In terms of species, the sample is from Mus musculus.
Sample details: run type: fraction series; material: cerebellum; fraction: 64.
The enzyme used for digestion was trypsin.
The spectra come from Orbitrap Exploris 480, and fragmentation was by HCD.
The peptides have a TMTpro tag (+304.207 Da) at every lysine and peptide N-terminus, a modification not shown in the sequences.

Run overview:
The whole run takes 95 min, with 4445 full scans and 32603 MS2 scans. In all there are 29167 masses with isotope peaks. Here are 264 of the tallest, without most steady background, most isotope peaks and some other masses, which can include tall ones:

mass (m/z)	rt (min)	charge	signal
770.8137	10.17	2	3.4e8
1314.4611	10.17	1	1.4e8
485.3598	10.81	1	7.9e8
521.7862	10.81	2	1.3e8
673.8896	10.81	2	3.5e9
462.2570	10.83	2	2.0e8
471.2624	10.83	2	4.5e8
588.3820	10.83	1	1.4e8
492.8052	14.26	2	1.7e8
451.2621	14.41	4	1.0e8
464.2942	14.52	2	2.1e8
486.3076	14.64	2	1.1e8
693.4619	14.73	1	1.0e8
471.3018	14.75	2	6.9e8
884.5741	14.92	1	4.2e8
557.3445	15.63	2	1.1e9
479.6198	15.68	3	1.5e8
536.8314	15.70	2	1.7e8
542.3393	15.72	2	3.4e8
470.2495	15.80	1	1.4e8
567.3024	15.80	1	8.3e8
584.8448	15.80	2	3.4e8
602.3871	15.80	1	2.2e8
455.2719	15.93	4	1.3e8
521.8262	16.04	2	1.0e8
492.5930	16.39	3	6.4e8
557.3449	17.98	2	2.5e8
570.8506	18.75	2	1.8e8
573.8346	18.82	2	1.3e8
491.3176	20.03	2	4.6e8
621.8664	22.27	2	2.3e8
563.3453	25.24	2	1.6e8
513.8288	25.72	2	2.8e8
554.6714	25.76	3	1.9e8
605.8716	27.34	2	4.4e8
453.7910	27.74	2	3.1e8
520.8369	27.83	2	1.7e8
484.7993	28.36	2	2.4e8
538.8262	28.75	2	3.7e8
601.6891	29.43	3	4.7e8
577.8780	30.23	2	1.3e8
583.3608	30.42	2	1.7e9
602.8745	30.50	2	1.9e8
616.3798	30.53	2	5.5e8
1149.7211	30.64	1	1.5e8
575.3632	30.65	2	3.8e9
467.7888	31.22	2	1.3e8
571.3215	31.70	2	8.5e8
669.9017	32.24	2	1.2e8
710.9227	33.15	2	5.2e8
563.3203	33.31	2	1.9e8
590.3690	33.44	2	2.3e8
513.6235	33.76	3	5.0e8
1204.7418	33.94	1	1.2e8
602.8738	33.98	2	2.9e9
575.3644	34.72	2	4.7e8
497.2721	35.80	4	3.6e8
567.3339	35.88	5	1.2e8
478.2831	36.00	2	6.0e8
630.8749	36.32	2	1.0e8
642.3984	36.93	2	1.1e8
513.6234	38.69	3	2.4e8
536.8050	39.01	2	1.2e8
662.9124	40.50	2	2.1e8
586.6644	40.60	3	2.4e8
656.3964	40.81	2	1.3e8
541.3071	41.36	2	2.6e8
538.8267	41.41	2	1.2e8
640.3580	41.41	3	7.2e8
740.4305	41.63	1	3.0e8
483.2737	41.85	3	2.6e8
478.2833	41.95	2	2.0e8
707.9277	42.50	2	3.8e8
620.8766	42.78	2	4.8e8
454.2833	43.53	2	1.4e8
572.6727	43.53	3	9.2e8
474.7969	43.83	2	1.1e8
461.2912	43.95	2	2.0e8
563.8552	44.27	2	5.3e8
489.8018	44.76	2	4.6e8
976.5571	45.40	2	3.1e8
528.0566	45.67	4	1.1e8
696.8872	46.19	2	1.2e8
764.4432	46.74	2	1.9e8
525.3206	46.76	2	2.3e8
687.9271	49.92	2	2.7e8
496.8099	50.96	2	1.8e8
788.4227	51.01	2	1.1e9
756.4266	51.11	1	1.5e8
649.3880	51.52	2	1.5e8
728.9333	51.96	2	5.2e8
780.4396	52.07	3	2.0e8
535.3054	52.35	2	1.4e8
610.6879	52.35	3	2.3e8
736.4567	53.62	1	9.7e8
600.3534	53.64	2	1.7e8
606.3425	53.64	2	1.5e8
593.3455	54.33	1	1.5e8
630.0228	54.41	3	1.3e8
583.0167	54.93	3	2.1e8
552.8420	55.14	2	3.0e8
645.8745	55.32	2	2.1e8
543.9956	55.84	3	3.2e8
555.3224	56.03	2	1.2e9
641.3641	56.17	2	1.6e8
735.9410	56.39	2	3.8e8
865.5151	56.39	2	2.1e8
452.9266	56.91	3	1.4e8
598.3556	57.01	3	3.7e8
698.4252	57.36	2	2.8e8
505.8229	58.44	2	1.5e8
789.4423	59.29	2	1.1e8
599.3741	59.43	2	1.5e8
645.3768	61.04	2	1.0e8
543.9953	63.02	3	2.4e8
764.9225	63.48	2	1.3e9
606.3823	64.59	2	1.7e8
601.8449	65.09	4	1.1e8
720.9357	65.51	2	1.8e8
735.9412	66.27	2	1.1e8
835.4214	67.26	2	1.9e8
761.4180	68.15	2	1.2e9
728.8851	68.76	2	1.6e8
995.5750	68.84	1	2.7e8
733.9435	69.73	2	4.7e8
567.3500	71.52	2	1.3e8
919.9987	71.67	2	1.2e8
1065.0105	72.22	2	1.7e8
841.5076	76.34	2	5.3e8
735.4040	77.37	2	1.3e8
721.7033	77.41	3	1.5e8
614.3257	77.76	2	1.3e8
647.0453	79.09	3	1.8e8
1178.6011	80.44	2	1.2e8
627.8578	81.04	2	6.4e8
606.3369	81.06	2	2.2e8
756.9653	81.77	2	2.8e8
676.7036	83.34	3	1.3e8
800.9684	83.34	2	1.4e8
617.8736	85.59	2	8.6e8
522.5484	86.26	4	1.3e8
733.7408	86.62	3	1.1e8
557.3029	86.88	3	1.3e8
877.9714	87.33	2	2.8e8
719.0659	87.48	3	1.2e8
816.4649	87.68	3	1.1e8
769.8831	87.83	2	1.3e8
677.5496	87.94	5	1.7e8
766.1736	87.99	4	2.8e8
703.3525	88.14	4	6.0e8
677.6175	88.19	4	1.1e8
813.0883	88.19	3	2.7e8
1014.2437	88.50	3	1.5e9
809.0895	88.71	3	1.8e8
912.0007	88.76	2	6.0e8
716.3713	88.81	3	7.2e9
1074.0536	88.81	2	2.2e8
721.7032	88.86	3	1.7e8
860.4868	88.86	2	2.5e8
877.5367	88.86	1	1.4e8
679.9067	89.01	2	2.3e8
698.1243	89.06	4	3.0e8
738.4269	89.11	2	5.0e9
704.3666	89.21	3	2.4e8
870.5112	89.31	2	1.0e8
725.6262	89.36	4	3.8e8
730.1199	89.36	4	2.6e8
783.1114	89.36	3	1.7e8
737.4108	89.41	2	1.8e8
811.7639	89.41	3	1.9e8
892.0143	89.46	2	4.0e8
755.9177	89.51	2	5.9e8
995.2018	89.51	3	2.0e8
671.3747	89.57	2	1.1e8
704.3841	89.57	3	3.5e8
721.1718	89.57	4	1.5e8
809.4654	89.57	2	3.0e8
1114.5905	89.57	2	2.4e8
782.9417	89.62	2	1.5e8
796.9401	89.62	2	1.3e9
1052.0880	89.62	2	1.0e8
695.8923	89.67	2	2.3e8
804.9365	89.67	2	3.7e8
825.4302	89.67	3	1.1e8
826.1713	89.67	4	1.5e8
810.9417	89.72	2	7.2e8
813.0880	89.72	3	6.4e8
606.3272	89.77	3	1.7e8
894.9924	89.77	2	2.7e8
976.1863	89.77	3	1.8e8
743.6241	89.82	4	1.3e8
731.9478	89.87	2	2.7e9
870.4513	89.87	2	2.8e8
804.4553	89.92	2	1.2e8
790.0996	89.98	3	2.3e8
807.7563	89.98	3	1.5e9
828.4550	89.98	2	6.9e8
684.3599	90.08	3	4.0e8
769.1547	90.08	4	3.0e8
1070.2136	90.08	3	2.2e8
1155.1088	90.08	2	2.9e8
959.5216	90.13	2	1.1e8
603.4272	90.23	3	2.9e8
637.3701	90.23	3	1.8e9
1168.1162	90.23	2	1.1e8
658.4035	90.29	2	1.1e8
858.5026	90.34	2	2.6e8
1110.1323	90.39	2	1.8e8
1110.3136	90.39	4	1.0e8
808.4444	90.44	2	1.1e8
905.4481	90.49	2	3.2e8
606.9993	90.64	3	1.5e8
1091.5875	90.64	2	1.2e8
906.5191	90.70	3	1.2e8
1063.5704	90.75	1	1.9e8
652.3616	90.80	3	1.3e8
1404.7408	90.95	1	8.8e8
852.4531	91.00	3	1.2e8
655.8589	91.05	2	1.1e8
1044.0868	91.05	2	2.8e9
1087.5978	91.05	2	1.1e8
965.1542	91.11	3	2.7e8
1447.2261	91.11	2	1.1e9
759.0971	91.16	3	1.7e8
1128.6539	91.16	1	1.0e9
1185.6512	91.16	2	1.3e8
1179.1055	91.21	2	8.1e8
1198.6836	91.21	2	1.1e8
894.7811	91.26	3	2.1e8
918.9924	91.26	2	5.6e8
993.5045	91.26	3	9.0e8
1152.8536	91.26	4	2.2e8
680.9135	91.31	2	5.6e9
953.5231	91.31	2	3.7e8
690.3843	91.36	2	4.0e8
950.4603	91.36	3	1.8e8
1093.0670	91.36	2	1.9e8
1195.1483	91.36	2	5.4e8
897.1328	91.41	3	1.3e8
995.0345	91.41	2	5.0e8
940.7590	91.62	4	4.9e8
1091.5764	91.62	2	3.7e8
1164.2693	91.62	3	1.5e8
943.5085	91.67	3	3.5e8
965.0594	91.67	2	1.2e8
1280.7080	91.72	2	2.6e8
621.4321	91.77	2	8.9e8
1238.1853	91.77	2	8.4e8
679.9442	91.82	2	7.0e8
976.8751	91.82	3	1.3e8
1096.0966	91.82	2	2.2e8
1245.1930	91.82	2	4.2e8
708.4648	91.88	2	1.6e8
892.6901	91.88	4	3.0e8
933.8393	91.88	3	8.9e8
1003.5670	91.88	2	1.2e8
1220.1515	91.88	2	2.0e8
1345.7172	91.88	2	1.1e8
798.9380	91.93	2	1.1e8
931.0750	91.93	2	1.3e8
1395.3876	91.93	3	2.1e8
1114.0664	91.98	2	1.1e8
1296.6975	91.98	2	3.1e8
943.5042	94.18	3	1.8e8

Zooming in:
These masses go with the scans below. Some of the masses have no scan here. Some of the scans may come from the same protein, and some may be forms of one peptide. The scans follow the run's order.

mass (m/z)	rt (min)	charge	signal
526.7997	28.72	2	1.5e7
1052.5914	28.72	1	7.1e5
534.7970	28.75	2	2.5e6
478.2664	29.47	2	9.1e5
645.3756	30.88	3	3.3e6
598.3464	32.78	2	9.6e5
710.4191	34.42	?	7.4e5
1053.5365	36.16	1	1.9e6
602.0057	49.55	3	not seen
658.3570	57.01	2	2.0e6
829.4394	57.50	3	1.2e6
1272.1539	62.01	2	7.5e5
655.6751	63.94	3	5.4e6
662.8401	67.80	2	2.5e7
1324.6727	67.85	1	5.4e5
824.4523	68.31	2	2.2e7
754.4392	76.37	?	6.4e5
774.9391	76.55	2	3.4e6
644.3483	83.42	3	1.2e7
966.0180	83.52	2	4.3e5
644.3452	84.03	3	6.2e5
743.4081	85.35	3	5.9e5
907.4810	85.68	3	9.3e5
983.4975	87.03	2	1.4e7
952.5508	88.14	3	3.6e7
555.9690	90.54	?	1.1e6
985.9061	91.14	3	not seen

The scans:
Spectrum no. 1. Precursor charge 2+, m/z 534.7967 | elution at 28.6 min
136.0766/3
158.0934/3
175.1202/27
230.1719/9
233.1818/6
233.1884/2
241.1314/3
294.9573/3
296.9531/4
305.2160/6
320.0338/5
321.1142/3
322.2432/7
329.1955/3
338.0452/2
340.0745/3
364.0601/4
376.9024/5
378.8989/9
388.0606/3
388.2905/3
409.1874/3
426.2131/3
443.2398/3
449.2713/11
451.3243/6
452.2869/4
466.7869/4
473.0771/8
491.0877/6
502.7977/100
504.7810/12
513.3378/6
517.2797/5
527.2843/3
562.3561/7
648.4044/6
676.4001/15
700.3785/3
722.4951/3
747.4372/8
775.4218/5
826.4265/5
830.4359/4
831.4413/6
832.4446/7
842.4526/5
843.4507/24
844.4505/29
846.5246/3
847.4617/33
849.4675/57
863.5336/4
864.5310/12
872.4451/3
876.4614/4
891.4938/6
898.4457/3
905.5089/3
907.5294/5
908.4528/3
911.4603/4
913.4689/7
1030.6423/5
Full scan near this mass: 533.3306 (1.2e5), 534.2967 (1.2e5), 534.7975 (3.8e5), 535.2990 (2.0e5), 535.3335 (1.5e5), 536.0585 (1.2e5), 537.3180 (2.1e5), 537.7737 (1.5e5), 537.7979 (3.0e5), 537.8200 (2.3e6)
Call: GSINAM(ox)R (confidence 90%)
From: Glutathione S-transferase kappa 1 (Gstk1, Q9DCM2)
Fragment annotation:
158.09  y_1-NH3
175.12  y_1
305.22  whole tag
329.20  y_3-CH4SO
443.24  y_4-CH4SO
449.27  b_2
502.80  parent-CH4SO(2+)
562.36  b_3
648.40  a_4
676.40  b_4
747.44  b_5
876.46  b_6-H2O

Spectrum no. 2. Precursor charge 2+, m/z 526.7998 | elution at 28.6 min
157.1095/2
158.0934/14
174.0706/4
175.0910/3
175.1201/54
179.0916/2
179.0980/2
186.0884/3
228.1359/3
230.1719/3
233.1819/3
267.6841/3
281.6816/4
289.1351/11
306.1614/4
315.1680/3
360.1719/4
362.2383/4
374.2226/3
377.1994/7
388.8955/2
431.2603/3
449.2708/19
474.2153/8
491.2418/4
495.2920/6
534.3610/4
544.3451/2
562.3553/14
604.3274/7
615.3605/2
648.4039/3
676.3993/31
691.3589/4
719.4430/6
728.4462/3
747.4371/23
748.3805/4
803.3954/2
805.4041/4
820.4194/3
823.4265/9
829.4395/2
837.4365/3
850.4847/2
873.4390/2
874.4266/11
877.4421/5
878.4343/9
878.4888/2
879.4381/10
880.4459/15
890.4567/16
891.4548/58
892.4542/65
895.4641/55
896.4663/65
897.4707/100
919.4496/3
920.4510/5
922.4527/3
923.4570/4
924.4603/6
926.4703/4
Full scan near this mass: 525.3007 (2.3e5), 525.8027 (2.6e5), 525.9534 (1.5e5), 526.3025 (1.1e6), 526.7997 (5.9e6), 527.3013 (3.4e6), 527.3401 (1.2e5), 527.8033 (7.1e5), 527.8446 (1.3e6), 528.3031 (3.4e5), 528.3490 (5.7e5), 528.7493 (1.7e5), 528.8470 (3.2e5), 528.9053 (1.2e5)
Relative to scan 1, the neutral mass is about 15.99 Da lighter. Recurring here: scan 1's b_2, b_3, b_4, b_5 and y_1.
Call: GSINAMR (confidence 99%)
From: Glutathione S-transferase kappa 1 (Gstk1, Q9DCM2)
Fragment annotation:
157.11  y_1-H2O
158.09  y_1-NH3
175.12  y_1
289.14  y_2-NH3
306.16  y_2
315.17  int(SIN)
360.17  y_3-NH3
362.24  b_1
377.20  y_3
431.26  b_2-H2O
449.27  b_2
474.22  y_4-NH3
491.24  y_4
534.36  a_3
544.35  b_3-H2O
562.36  b_3
604.33  y_5
648.40  a_4
676.40  b_4
691.36  y_6
719.44  a_5
747.44  b_5

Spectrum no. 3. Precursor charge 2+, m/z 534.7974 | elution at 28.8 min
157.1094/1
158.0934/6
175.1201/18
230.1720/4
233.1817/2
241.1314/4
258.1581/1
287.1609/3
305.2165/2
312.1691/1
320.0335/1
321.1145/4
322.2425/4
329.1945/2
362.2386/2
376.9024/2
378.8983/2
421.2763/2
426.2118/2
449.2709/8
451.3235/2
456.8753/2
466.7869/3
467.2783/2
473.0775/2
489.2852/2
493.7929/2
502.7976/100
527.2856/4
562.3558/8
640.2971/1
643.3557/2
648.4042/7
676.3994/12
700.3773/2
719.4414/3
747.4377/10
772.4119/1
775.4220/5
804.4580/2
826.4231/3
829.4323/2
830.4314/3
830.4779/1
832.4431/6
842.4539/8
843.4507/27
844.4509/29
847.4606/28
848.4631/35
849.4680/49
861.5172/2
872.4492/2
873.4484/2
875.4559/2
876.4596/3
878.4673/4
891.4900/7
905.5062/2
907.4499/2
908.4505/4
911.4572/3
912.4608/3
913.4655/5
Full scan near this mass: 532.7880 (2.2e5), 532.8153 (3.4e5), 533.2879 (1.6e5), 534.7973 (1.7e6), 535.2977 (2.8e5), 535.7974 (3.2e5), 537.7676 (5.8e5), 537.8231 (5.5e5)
The same precursor as scan 1 and at about the same time. Shared peaks include that scan's b_2, b_3, b_4, b_5 and y_1.
Call: GSINAM(ox)R (confidence 90%)
From: Glutathione S-transferase kappa 1 (Gstk1, Q9DCM2)
Fragment annotation:
157.11  y_1-H2O
158.09  y_1-NH3
175.12  y_1
258.16  y_2-CH4SO
305.22  whole tag
329.19  y_3-CH4SO
362.24  b_1
421.28  a_2
449.27  b_2
502.80  parent-CH4SO(2+)
562.36  b_3
643.36  y_6-CH4SO
648.40  a_4
676.40  b_4
719.44  a_5
747.44  b_5
830.48  b_6-CH4SO
876.46  b_6-H2O

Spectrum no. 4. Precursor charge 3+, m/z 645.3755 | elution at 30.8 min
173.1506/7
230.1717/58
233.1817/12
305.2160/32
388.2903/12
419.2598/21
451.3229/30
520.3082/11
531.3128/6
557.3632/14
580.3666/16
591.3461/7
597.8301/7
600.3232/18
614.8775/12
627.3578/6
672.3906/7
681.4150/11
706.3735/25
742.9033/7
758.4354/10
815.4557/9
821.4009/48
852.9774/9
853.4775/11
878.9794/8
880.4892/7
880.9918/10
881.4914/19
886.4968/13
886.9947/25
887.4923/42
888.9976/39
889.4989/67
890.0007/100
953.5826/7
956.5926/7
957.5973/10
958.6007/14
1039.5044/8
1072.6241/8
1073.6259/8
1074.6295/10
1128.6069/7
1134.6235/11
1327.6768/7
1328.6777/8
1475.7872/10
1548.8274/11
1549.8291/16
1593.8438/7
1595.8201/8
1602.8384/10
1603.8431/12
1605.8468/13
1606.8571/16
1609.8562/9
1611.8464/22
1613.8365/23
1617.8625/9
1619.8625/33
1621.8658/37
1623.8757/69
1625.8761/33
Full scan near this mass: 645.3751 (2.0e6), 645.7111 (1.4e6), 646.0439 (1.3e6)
Call: NTADDKTEK (confidence 99%)
From: ubiquitinyl hydrolase 1 (Usp31, E9Q6Y8)
Fragment annotation:
305.22  whole tag
419.26  b_1
451.32  y_1
520.31  b_2
557.36  y_4(2+)
580.37  y_2
591.35  b_3
614.88  y_5(2+)
627.36  b_6(2+)
672.39  y_6(2+)
681.42  y_3
706.37  b_4
758.44  y_8(2+)
821.40  b_5

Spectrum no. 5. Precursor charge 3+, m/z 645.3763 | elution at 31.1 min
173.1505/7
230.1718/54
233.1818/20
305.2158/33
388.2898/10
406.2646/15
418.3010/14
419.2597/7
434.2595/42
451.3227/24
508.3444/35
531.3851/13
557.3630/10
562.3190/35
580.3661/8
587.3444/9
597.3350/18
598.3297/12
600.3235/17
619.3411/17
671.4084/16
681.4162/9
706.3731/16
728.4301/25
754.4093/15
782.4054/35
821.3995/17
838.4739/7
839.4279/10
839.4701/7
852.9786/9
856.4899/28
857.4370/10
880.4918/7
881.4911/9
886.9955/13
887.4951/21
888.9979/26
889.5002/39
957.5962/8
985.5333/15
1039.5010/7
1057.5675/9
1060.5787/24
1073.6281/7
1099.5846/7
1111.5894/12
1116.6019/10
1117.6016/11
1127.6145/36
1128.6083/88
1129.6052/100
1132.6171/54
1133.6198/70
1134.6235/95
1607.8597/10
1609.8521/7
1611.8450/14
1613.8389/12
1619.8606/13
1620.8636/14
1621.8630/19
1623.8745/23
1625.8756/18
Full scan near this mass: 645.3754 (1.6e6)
Same precursor as scan 4 and at about the same time. Recurring here: that scan's b_1, b_4, b_5, y_1, y_2, y_3 and y_4(2+).
Call: NTADDKTEK (confidence 90%)
From: ubiquitinyl hydrolase 1 (Usp31, E9Q6Y8)
Fragment annotation:
305.22  whole tag
419.26  b_1
451.32  y_1
557.36  y_4(2+)
580.37  y_2
681.42  y_3
706.37  b_4
821.40  b_5

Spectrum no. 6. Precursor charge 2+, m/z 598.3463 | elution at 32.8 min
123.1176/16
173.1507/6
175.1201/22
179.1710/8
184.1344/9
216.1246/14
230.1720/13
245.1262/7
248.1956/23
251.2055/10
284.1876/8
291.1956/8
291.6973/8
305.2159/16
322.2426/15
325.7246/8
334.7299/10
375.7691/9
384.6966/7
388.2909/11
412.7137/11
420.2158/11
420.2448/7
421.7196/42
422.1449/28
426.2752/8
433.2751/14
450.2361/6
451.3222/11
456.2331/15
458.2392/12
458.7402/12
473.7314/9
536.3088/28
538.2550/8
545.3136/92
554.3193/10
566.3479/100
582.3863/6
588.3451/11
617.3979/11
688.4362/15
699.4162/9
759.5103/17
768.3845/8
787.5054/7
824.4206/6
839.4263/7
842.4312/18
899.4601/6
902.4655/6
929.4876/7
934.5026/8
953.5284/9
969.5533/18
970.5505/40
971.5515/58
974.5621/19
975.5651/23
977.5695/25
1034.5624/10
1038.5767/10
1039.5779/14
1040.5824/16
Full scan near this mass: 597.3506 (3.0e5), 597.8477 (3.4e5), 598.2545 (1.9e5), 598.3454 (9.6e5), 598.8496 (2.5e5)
Call: QIAAVM(ox)SR (confidence 90%)
From: Protein piccolo (Pclo, Q9QYX7)
Fragment annotation:
175.12  y_1
245.13  y_2-NH3
305.22  whole tag
433.28  b_1
566.35  parent-CH4SO(2+)
617.40  b_3
688.44  b_4
699.42  y_7-CH4SO
759.51  a_5
787.51  b_5

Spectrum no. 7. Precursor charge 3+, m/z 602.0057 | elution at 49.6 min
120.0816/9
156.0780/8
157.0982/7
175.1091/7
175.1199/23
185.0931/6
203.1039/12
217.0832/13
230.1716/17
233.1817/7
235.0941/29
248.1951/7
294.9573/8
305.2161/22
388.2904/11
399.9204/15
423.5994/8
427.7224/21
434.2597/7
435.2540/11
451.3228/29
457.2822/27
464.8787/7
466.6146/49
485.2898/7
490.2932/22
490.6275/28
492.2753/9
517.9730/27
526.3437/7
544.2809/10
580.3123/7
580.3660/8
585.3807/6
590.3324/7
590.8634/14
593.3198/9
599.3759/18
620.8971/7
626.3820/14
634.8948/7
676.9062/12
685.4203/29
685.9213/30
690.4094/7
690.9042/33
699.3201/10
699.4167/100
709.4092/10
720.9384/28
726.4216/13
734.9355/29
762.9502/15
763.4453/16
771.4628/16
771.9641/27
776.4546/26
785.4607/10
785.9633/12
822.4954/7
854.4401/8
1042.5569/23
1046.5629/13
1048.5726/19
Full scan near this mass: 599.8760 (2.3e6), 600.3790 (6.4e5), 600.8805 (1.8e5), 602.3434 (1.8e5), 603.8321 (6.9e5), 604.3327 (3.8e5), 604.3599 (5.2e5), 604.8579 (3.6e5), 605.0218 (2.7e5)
Call: RLIRGPAEAEATTD (confidence 90%)
From: Twinfilin-1 (Twf1, Q91YR1)
Fragment annotation:
217.08  y_2-H2O
235.09  y_2
305.22  whole tag
526.34  b_7-NH3(2+)
590.86  b_8-NH3(2+)
599.38  b_8(2+)
626.38  b_9-NH3(2+)
634.89  b_9(2+)
690.41  b_10-H2O(2+)
690.90  b_10-NH3(2+)
699.42  b_10(2+)
726.42  b_11-NH3(2+)
734.94  b_11(2+)
776.45  b_12-H2O(2+)
785.46  b_12(2+)
785.96  b_12(2+) iso1

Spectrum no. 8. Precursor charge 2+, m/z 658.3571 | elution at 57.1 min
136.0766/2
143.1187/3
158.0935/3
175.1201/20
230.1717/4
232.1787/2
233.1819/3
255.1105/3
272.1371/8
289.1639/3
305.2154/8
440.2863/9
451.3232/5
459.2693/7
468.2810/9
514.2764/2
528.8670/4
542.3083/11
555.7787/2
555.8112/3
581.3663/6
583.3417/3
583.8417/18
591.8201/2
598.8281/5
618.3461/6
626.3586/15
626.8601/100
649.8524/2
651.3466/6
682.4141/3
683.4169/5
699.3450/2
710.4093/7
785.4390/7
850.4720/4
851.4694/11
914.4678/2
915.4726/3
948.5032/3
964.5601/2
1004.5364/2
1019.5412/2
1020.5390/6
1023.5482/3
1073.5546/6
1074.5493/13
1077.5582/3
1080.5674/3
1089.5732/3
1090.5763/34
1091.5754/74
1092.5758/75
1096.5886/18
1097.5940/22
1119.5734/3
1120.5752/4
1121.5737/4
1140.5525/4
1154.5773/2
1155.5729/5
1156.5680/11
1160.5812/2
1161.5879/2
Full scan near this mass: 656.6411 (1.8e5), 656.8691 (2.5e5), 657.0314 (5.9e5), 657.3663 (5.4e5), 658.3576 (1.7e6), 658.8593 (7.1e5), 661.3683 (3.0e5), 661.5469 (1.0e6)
Call: YLEM(ox)GINR (confidence 90%)
From: Protein piccolo (Pclo, Q9QYX7)
Fragment annotation:
136.08  immonium Y
158.09  y_1-NH3
175.12  y_1
272.14  y_2-NH3
289.16  y_2
305.22  whole tag
440.29  a_1
459.27  y_4
468.28  b_1
542.31  y_5-CH4SO
581.37  b_2
626.36  parent-CH4SO(2+)
682.41  a_3
710.41  b_3
850.47  b_5-CH4SO
914.47  b_5

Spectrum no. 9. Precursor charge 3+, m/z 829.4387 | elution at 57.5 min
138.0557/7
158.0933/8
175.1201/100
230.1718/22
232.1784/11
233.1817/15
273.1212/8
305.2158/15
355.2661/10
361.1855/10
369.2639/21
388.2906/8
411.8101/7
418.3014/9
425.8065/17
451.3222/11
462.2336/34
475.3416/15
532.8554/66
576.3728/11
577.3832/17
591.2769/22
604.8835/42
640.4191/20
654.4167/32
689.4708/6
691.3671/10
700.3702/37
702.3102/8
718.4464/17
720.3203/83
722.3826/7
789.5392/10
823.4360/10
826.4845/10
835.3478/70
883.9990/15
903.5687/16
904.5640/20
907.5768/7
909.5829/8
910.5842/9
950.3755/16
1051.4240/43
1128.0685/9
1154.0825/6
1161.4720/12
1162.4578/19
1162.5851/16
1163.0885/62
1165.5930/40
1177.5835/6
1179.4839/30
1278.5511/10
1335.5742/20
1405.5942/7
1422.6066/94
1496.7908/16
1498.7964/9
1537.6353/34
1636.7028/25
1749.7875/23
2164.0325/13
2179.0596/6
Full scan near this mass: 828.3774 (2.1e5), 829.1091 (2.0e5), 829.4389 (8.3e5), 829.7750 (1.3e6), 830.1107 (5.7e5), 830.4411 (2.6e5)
Call: KIVDSGVQTDDEETADR (confidence 99%)
From: Protein piccolo (Pclo, Q9QYX7)
Fragment annotation:
158.09  y_1-NH3
175.12  y_1
273.12  y_2-NH3
305.22  whole tag
361.19  y_3
369.26  b_1(2+)
425.81  b_2(2+)
462.23  y_4
475.34  b_3(2+)
532.86  b_4(2+)
576.37  b_5(2+)
591.28  y_5
604.88  b_6(2+)
654.42  b_7(2+)
702.31  y_6-H2O
718.45  b_8(2+)
720.32  y_6
823.44  parent-H2O(3+)
826.48  b_10(2+)
835.35  y_7
884.00  b_11(2+)
950.38  y_8
1051.42  y_9
1161.47  y_10-H2O
1162.46  y_10-NH3
1179.48  y_10
1278.55  y_11
1335.57  y_12
1422.61  y_13
1537.64  y_14
1636.70  y_15
1749.79  y_16

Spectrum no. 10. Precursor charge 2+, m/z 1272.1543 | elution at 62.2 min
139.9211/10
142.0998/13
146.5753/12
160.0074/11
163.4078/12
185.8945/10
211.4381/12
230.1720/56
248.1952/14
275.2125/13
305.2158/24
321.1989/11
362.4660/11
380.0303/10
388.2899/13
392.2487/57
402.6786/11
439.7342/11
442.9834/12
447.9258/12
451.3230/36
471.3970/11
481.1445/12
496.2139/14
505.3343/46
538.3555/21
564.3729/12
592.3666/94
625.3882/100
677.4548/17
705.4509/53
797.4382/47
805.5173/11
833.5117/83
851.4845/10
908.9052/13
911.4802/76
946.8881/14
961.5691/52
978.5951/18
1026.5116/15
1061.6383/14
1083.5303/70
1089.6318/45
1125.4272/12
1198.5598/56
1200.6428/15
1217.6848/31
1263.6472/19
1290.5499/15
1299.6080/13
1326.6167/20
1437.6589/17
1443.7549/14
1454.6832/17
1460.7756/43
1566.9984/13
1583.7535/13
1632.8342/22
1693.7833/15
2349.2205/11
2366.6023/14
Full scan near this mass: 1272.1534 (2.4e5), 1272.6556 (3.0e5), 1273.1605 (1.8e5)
Call: SLSLQQQQQDGDNGDSSK (confidence 99%)
From: Ubiquitin carboxyl-terminal hydrolase 47 (Usp47, Q8BY87)
Fragment annotation:
305.22  whole tag
392.25  b_1
451.32  y_1
505.33  b_2
538.36  y_2
564.37  a_3
592.37  b_3
625.39  y_3
677.45  a_4
705.45  b_4
797.44  y_5
805.52  a_5
833.51  b_5
911.48  y_6
961.57  b_6
1026.51  y_7
1061.64  a_7
1083.53  y_8
1089.63  b_7
1198.56  y_9
1217.68  b_8
1263.65  parent-NH3(2+)
1326.62  y_10
1437.66  y_11-NH3
1443.75  b_10-NH3
1454.68  y_11
1460.78  b_10
1632.83  b_12
1693.78  y_13-NH3

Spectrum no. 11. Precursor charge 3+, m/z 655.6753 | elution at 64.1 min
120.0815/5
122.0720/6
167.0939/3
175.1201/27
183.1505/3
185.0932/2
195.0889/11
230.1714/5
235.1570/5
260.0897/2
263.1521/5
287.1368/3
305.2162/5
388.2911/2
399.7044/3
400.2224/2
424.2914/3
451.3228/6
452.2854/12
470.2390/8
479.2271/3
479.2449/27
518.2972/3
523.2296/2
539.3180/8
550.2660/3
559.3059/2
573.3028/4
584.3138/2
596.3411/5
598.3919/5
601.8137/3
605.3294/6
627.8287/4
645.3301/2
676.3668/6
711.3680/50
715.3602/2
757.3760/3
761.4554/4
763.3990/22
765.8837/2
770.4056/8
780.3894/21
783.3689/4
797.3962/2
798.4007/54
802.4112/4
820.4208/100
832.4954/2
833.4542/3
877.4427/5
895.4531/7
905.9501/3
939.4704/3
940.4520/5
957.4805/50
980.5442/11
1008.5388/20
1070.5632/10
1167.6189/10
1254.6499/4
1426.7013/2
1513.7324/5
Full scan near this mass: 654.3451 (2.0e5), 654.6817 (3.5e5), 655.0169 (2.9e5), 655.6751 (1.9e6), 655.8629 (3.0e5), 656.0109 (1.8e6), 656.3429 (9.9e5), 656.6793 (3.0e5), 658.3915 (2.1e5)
Call: FSGDSPIHGSASTLER (confidence 99%)
From: ubiquitinyl hydrolase 1 (Usp31, E9Q6Y8)
Fragment annotation:
120.08  immonium F
167.09  int(HG-CO)
175.12  y_1
185.09  int(SP)
195.09  int(HG)
260.09  int(SGD)
287.14  y_2-NH3
305.22  whole tag
400.22  y_3-NH3
424.29  a_1
452.29  b_1
470.24  y_9-H2O(2+)
479.24  y_9(2+)
518.30  y_4
539.32  b_2
573.30  b_8(2+)
584.31  y_11(2+)
596.34  b_3
601.81  b_9(2+)
605.33  y_5
627.83  y_12(2+)
645.33  b_10(2+)
676.37  y_6
711.37  b_4
715.36  b_12-H2O(2+)
757.38  y_15(2+)
763.40  y_7
765.88  b_13-H2O(2+)
770.41  a_5
780.39  b_5-H2O
798.40  b_5
802.41  y_8-H2O
820.42  y_8
877.44  b_6-H2O
895.45  b_6
939.47  y_9-H2O
940.45  y_9-NH3
957.48  y_9
980.54  a_7
1008.54  b_7
1070.56  y_10
1167.62  y_11
1254.65  y_12
1426.70  y_14
1513.73  y_15

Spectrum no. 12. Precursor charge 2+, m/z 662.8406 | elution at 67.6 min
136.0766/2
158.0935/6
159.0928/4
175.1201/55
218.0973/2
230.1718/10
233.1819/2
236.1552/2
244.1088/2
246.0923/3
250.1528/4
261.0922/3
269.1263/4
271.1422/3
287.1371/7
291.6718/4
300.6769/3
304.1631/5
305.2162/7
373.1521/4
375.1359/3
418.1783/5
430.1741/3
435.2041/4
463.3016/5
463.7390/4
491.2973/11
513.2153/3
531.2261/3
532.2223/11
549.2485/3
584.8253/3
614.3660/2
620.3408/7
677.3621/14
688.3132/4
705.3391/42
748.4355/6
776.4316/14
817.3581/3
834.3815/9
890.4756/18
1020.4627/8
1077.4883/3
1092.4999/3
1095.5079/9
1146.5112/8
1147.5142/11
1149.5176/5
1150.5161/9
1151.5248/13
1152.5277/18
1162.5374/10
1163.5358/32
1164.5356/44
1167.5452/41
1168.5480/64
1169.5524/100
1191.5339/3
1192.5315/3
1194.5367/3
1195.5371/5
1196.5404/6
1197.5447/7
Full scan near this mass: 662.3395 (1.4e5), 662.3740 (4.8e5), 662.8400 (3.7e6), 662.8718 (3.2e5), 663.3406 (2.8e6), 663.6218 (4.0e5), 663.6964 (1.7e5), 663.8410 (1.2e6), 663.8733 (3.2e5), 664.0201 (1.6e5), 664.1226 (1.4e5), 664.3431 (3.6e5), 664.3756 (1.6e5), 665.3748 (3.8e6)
Call: WEGVNMER (confidence 99%)
From: Electron transfer flavoprotein-ubiquinone oxidoreductase, mitochondrial (Etfdh, Q921G7)
Fragment annotation:
158.09  y_1-NH3
159.09  immonium W
175.12  y_1
271.14  int(GVN)
287.14  y_2-NH3
304.16  y_2
305.22  whole tag
375.14  int(NME)
418.18  y_3-NH3
435.20  y_3
463.30  a_1
491.30  b_1
532.22  y_4-NH3
549.25  y_4
620.34  b_2
677.36  b_3
688.31  y_6-NH3
705.34  y_6
748.44  a_4
776.43  b_4
817.36  y_7-NH3
834.38  y_7
890.48  b_5

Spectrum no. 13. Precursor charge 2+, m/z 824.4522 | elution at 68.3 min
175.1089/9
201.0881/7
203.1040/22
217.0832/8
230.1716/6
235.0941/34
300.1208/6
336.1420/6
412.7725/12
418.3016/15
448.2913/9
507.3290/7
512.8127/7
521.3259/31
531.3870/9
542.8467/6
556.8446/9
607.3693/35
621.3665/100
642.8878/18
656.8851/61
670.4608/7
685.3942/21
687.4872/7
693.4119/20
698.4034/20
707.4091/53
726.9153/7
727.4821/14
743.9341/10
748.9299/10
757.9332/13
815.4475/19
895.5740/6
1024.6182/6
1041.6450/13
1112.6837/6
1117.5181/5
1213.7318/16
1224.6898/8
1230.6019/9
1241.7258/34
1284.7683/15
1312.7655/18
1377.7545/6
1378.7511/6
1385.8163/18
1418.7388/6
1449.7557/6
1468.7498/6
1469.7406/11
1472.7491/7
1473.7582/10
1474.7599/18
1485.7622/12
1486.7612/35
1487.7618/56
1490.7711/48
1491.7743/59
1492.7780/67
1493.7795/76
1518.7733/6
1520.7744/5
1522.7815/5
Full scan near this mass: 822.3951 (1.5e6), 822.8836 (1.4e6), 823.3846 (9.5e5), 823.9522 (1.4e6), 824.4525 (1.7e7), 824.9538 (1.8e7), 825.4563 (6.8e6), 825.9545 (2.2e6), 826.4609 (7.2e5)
Against scan 7, this peptide measures about 156.11 Da lighter. The peaks in common include that scan's y_2. Shifted by that mass, divided by the ion's charge: scan 7's b_8(2+) to 521.33 (b_7(2+) here), b_9(2+) to 556.84 (b_8(2+) here), b_10(2+) to 621.37 (b_9(2+) here), b_11(2+) to 656.89 (b_10(2+) here), b_12(2+) to 707.41 (b_11(2+) here).
Call: LIRGPAEAEATTD (confidence 99%)
From: Twinfilin-1 (Twf1, Q91YR1)
Fragment annotation:
175.11  int(TT-CO)
201.09  int(AE)
203.10  int(TT)
217.08  y_2-H2O
235.09  y_2
336.14  y_3
418.30  b_1
448.29  b_6-NH3(2+)
512.81  b_7-NH3(2+)
521.33  b_7(2+)
531.39  b_2
556.84  b_8(2+)
621.37  b_9(2+)
656.89  b_10(2+)
670.46  b_3-NH3
687.49  b_3
698.40  b_11-H2O(2+)
707.41  b_11(2+)
727.48  b_4-NH3
748.93  b_12-H2O(2+)
757.93  b_12(2+)
815.45  parent-H2O(2+)
895.57  b_6-NH3
1024.62  b_7-NH3
1041.65  b_7
1112.68  b_8
1117.52  y_11
1213.73  a_9
1224.69  b_9-NH3
1230.60  y_12
1241.73  b_9
1284.77  a_10
1312.77  b_10

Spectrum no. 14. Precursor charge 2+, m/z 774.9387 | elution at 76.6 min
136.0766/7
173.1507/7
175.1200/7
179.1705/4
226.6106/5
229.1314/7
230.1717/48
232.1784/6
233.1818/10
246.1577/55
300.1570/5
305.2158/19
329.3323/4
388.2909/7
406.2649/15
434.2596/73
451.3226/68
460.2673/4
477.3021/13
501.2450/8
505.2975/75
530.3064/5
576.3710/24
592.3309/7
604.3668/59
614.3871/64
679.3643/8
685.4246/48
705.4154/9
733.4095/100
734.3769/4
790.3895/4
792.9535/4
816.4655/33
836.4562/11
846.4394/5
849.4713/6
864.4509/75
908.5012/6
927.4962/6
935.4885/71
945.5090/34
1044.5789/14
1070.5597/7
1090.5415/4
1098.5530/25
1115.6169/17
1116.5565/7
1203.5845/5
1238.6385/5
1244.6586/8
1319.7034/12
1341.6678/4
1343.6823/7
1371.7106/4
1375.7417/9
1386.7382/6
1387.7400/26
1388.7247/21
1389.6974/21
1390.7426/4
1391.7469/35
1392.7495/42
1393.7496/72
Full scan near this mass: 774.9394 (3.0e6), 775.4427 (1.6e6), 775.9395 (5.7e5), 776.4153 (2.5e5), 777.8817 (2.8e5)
Call: EAVEMAYK (confidence 99%)
From: Ubiquitin carboxyl-terminal hydrolase 47 (Usp47, Q8BY87)
Fragment annotation:
136.08  immonium Y
300.16  int(AVE)
305.22  whole tag
406.26  a_1
434.26  b_1
451.32  y_1
477.30  a_2
505.30  b_2
576.37  a_3
604.37  b_3
614.39  y_2
685.42  y_3
705.42  a_4
733.41  b_4
816.47  y_4
836.46  a_5
846.44  b_5-H2O
864.45  b_5
927.50  y_5-H2O
935.49  b_6
945.51  y_5
1044.58  y_6
1070.56  a_7
1098.55  b_7
1115.62  y_7

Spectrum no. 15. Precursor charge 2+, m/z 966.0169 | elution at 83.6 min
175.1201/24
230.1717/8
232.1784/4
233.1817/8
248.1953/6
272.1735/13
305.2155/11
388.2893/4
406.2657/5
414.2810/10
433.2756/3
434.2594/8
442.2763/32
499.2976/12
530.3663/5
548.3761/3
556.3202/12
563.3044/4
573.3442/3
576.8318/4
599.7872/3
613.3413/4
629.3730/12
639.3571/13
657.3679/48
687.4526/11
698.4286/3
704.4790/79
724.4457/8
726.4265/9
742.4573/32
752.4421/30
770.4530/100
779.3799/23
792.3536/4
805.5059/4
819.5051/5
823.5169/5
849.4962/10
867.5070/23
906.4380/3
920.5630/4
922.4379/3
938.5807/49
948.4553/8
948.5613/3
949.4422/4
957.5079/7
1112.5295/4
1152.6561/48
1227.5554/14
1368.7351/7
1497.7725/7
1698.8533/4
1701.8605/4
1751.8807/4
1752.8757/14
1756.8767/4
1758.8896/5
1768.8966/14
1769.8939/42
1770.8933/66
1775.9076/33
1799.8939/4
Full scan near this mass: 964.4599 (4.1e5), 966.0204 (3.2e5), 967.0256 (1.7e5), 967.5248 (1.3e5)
Call: EETDWFDKPR (confidence 99%)
From: Protein piccolo (Pclo, Q9QYX7) (or a close relative)
Fragment annotation:
175.12  y_1
272.17  y_2
305.22  whole tag
406.27  a_1
434.26  b_1
563.30  b_2
576.83  y_6(2+)
687.45  y_3-NH3
704.48  y_3
779.38  b_4
819.51  y_4
948.56  y_5-H2O
957.51  parent-NH3(2+)
1112.53  b_6
1152.66  y_6
1227.56  b_7
1368.74  y_8
1497.77  y_9

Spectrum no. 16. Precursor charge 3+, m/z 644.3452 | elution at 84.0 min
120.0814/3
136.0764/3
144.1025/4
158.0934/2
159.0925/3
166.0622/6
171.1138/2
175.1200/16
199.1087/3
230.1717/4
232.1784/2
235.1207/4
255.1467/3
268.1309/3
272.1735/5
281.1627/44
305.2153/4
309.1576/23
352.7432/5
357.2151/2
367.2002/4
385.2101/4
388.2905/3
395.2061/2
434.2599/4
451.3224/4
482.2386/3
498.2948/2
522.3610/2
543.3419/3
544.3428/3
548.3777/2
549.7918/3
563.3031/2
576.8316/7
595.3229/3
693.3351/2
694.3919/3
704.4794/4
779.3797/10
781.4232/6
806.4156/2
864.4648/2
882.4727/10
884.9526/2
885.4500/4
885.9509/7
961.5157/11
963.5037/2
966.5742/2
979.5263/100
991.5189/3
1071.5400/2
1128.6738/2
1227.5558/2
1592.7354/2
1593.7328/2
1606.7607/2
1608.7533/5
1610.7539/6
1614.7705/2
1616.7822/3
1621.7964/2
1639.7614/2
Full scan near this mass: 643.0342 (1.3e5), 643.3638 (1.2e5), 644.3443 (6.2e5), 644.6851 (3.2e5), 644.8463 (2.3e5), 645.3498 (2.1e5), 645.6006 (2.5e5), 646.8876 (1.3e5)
Same neutral mass as scan 15, in a different charge state and at about the same time. The peaks in common include scan 15's b_1, b_2, b_4, b_7, y_1, y_2, y_3 and y_6(2+).
Call: EETDWFDKPR (confidence 99%)
From: Protein piccolo (Pclo, Q9QYX7) (or a close relative)
Fragment annotation:
120.08  immonium F
158.09  y_1-NH3
159.09  immonium W
175.12  y_1
255.15  y_2-NH3
272.17  y_2
305.22  whole tag
352.74  y_3(2+)
434.26  b_1
563.30  b_2
576.83  y_6(2+)
704.48  y_3
779.38  b_4
966.57  y_5
1227.56  b_7

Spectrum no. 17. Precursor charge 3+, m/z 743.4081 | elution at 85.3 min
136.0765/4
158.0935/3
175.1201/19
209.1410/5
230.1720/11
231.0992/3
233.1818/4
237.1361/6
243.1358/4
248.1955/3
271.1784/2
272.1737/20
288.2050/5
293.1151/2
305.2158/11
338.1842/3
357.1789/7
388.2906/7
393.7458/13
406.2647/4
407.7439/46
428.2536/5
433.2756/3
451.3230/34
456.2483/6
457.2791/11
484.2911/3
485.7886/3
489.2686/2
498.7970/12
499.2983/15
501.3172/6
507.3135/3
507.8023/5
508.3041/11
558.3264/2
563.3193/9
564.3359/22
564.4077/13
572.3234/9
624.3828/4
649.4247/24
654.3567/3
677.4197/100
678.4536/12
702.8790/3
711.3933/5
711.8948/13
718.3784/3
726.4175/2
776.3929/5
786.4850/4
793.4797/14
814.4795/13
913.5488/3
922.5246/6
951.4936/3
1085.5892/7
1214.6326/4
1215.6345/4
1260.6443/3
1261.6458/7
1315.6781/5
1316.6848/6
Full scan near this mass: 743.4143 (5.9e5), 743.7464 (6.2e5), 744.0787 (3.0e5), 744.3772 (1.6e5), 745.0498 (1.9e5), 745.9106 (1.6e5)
Call: TTGLHVTEYEDNLK (confidence 90%)
From: Electron transfer flavoprotein-ubiquinone oxidoreductase, mitochondrial (Etfdh, Q921G7)
Fragment annotation:
136.08  immonium Y
209.14  int(HV-CO)
231.10  int(TE)
237.14  int(HV)
293.12  int(EY)
305.22  whole tag
338.18  int(HVT)
406.26  b_1
407.74  b_5(2+)
451.32  y_1
457.28  b_6(2+)
498.80  b_7-H2O(2+)
499.30  b_7-H2O(2+) iso1
507.31  b_2
507.80  b_7(2+)
563.32  b_8-H2O(2+)
564.34  b_3
564.41  y_2
572.32  b_8(2+)
649.42  a_4
677.42  b_4
678.45  y_3
718.38  b_10(2+)
786.49  a_5
793.48  y_4
814.48  b_5
913.55  b_6
922.52  y_5
1085.59  y_6
1214.63  y_7
1215.63  y_7 iso1
1315.68  y_8
1316.68  y_8 iso1

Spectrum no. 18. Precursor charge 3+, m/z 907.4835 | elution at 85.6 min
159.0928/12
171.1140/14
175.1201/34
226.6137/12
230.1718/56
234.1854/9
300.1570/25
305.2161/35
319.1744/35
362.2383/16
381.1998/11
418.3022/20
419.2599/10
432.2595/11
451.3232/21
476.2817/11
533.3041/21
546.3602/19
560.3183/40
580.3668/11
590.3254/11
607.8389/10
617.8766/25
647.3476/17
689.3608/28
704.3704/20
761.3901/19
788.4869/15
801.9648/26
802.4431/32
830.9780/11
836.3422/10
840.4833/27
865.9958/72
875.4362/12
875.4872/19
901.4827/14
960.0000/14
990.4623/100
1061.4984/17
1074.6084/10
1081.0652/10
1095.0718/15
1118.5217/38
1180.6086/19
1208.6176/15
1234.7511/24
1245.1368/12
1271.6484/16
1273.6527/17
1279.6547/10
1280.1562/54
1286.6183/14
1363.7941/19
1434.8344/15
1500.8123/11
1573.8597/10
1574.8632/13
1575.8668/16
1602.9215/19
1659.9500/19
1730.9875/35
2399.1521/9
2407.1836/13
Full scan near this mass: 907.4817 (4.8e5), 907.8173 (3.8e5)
Call: GGGGGGGGGGDAGPAAEKLEQLGSR (confidence 99%)
From: Alpha-1,2-mannosyltransferase ALG9 (Alg9, Q8VDI9)
Fragment annotation:
171.11  int(LG)
175.12  y_1
305.22  whole tag
319.17  y_3
362.24  b_1
419.26  b_2
432.26  y_4
476.28  b_3
533.30  b_4
560.32  y_5
590.33  b_5
617.88  y_8(2+)
647.35  b_6
689.36  y_6
704.37  b_7
761.39  b_8
801.96  y_12(2+)
802.44  y_7
866.00  y_14(2+)
875.44  b_10
901.48  parent-H2O(3+)
960.00  b_18(2+)
990.46  b_11
1061.50  b_12
1081.07  b_20(2+)
1118.52  b_13
1234.75  y_8
1286.62  b_15
1363.79  y_9
1434.83  y_10
1602.92  y_12
1659.95  y_13
1730.99  y_14

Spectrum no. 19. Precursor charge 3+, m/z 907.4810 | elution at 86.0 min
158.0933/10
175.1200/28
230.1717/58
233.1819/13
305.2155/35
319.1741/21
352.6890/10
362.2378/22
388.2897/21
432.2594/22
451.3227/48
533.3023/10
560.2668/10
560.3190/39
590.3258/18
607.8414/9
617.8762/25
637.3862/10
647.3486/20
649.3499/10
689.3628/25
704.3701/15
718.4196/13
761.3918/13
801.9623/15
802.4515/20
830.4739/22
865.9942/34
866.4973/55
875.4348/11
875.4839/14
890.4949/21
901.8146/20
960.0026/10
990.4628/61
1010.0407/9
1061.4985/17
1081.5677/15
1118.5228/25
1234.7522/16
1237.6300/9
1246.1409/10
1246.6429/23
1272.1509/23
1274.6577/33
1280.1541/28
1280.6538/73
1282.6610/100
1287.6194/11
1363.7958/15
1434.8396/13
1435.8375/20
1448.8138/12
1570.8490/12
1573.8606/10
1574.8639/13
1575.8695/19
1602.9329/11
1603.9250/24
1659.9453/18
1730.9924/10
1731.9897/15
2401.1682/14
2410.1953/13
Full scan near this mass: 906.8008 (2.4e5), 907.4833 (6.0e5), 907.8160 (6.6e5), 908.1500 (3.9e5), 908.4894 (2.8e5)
The same precursor as scan 18 and at about the same time. Recurring here: that scan's y_8(2+), y_9, y_10, y_12, y_12(2+), y_13, y_14 and y_14(2+).
Call: GGGGGGGGGGDAGPAAEKLEQLGSR (confidence 99%)
From: Alpha-1,2-mannosyltransferase ALG9 (Alg9, Q8VDI9)
Fragment annotation:
158.09  y_1-NH3
175.12  y_1
305.22  whole tag
319.17  y_3
362.24  b_1
432.26  y_4
533.30  b_4
560.32  y_5
590.33  b_5
617.88  y_8(2+)
647.35  b_6
689.36  y_6
704.37  b_7
761.39  b_8
801.96  y_12(2+)
802.45  y_7
830.47  y_13(2+)
865.99  y_14(2+)
866.50  y_14(2+) iso1
875.43  b_10
901.81  parent-NH3(3+)
960.00  b_18(2+)
990.46  b_11
1061.50  b_12
1118.52  b_13
1234.75  y_8
1363.80  y_9
1434.84  y_10
1435.84  y_10 iso1
1602.93  y_12
1659.95  y_13
1730.99  y_14
1731.99  y_14 iso1

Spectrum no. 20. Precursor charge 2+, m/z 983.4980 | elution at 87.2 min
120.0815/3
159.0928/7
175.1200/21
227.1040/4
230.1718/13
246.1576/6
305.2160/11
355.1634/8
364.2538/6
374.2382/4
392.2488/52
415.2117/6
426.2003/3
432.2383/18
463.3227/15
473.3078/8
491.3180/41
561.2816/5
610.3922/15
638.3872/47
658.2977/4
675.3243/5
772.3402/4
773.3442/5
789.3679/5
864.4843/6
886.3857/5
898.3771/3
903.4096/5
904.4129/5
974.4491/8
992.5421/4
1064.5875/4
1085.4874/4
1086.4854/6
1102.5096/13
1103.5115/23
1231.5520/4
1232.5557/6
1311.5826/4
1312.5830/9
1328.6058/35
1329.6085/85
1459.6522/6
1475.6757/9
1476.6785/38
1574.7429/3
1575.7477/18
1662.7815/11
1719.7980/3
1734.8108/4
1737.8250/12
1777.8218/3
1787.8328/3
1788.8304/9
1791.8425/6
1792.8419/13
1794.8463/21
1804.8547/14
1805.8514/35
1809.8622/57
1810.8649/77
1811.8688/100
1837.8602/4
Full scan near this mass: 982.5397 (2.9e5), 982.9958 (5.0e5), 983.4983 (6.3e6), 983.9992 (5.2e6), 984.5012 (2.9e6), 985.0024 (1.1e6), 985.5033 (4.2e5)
Call: SVFPEQANNNEWAR (confidence 99%)
From: 26S proteasome non-ATPase regulatory subunit 3 (Psmd3, P14685)
Fragment annotation:
120.08  immonium F
159.09  immonium W
175.12  y_1
246.16  y_2
305.22  whole tag
355.16  int(PEQ)
364.25  a_1
392.25  b_1
415.21  y_3-NH3
426.20  int(PEQA)
432.24  y_3
463.32  a_2
473.31  b_2-H2O
491.32  b_2
561.28  y_4
610.39  a_3
638.39  b_3
658.30  y_5-NH3
675.32  y_5
772.34  y_6-NH3
789.37  y_6
864.48  b_5
886.39  y_7-NH3
903.41  y_7
904.41  y_7 iso1
974.45  y_8
992.54  b_6
1085.49  y_9-NH3
1102.51  y_9
1231.55  y_10
1311.58  y_11-NH3
1328.61  y_11
1475.68  y_12
1574.74  y_13

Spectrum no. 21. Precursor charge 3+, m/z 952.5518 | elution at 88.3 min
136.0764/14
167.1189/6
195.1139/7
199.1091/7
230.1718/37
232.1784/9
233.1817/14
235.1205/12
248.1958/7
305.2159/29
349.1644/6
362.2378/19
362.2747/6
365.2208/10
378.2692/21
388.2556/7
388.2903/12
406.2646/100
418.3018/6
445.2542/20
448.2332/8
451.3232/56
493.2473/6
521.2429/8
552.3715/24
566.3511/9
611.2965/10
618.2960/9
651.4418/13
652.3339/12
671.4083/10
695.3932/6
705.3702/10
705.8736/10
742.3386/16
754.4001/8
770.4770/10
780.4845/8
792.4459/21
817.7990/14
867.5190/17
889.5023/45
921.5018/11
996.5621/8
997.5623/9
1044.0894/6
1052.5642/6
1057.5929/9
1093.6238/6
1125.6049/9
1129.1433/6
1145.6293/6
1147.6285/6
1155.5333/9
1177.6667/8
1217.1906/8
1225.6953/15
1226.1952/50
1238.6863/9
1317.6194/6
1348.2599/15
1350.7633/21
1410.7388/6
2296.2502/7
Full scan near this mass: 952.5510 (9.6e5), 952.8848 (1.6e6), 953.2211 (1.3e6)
Call: TPPAVATDQKLEESEVTK (confidence 99%)
From: Protein piccolo (Pclo, Q9QYX7)
Fragment annotation:
305.22  whole tag
365.22  int(PPAV)
378.27  a_1
406.26  b_1
451.32  y_1
552.37  y_2
651.44  y_3
671.41  b_4
770.48  b_5
780.48  y_4
867.52  y_5
996.56  y_6
997.56  y_6 iso1
1057.59  b_8
1125.60  y_7
1217.19  y_17-NH3(2+)
1225.70  y_17(2+)
1238.69  y_8

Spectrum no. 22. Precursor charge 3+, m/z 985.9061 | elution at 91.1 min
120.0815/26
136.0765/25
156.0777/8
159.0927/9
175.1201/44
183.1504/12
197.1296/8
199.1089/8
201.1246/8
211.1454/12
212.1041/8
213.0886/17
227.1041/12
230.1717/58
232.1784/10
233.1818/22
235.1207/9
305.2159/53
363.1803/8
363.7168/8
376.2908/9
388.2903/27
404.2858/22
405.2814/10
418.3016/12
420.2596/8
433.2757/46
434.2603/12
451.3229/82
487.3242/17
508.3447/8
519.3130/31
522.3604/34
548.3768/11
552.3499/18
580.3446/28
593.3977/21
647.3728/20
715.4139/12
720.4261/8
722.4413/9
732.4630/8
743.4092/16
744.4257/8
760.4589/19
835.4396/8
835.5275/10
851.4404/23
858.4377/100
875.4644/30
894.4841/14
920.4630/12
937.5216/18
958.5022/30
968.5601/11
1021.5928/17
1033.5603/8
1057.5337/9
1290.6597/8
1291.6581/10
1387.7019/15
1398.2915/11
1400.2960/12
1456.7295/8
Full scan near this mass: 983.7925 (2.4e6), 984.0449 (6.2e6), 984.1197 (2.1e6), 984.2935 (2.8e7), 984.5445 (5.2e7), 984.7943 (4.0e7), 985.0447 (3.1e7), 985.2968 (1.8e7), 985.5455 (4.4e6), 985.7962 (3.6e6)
Call: VDQLSGEQEVLKGELEAAK (confidence 99%)
From: C-Jun-amino-terminal kinase-interacting protein 3 (Mapk8ip3, Q9ESN9)
Fragment annotation:
305.22  whole tag
376.29  a_1
404.29  b_1
451.32  y_1
519.31  b_2
522.36  y_2
593.40  y_3
647.37  b_3
722.44  y_4
732.46  a_4
760.46  b_4
835.53  y_5
1021.59  y_7
1033.56  b_7
1290.66  b_9
1291.66  b_9 iso1

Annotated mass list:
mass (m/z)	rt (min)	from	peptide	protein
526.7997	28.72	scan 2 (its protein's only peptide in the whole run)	GSINAMR	Gstk1 (rests on one peptide)
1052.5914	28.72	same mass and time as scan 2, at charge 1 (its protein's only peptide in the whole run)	GSINAMR	Gstk1 (rests on one peptide)
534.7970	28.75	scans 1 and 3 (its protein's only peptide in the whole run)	GSINAM(ox)R	Gstk1 (rests on one peptide)
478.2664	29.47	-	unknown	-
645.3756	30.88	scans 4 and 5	NTADDKTEK	Usp31
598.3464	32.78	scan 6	QIAAVM(ox)SR	Pclo
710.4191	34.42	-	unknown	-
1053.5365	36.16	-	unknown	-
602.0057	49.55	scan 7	RLIRGPAEAEATTD	Twf1
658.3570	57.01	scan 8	YLEM(ox)GINR	Pclo
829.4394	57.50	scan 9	KIVDSGVQTDDEETADR	Pclo
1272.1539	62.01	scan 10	SLSLQQQQQDGDNGDSSK	Usp47
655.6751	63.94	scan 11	FSGDSPIHGSASTLER	Usp31
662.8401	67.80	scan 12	WEGVNMER	Etfdh
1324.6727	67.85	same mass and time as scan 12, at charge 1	WEGVNMER	Etfdh
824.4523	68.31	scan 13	LIRGPAEAEATTD	Twf1
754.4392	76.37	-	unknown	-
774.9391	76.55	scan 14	EAVEMAYK	Usp47
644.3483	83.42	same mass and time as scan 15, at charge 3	EETDWFDKPR	Pclo (or a close relative)
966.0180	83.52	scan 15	EETDWFDKPR	Pclo (or a close relative)
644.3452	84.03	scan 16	EETDWFDKPR	Pclo (or a close relative)
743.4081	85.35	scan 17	TTGLHVTEYEDNLK	Etfdh
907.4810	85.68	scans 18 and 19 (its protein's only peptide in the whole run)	GGGGGGGGGGDAGPAAEKLEQLGSR	Alg9 (rests on one peptide)
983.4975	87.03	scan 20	SVFPEQANNNEWAR	Psmd3
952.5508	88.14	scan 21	TPPAVATDQKLEESEVTK	Pclo
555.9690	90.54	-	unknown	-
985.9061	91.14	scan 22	VDQLSGEQEVLKGELEAAK	Mapk8ip3

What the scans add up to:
- Scans 4, 5 and 11: 2 peptides of ubiquitinyl hydrolase 1 (Usp31, E9Q6Y8). These scans cover residues 876-891 and 1259-1267 of its 1344 residues.
- Scans 6, 8, 9, 15, 16 and 21: 5 peptides of Protein piccolo (Pclo, Q9QYX7). These scans cover residues 52-59, 1120-1137, 3368-3384, 3728-3735 and 4368-4377 of its 5068 residues. 1 of the peptides could also come from a close relative.
- Scans 7 and 13: 2 peptides of Twinfilin-1 (Twf1, Q91YR1). These scans cover residues 337-350 of its 350 residues.
- Scans 10 and 14: 2 peptides of Ubiquitin carboxyl-terminal hydrolase 47 (Usp47, Q8BY87). These scans cover residues 636-643 and 882-899 of its 1376 residues.
- Scans 12 and 17: 2 peptides of Electron transfer flavoprotein-ubiquinone oxidoreductase, mitochondrial (Etfdh, Q921G7). These scans cover residues 56-63 and 426-439 of its 616 residues.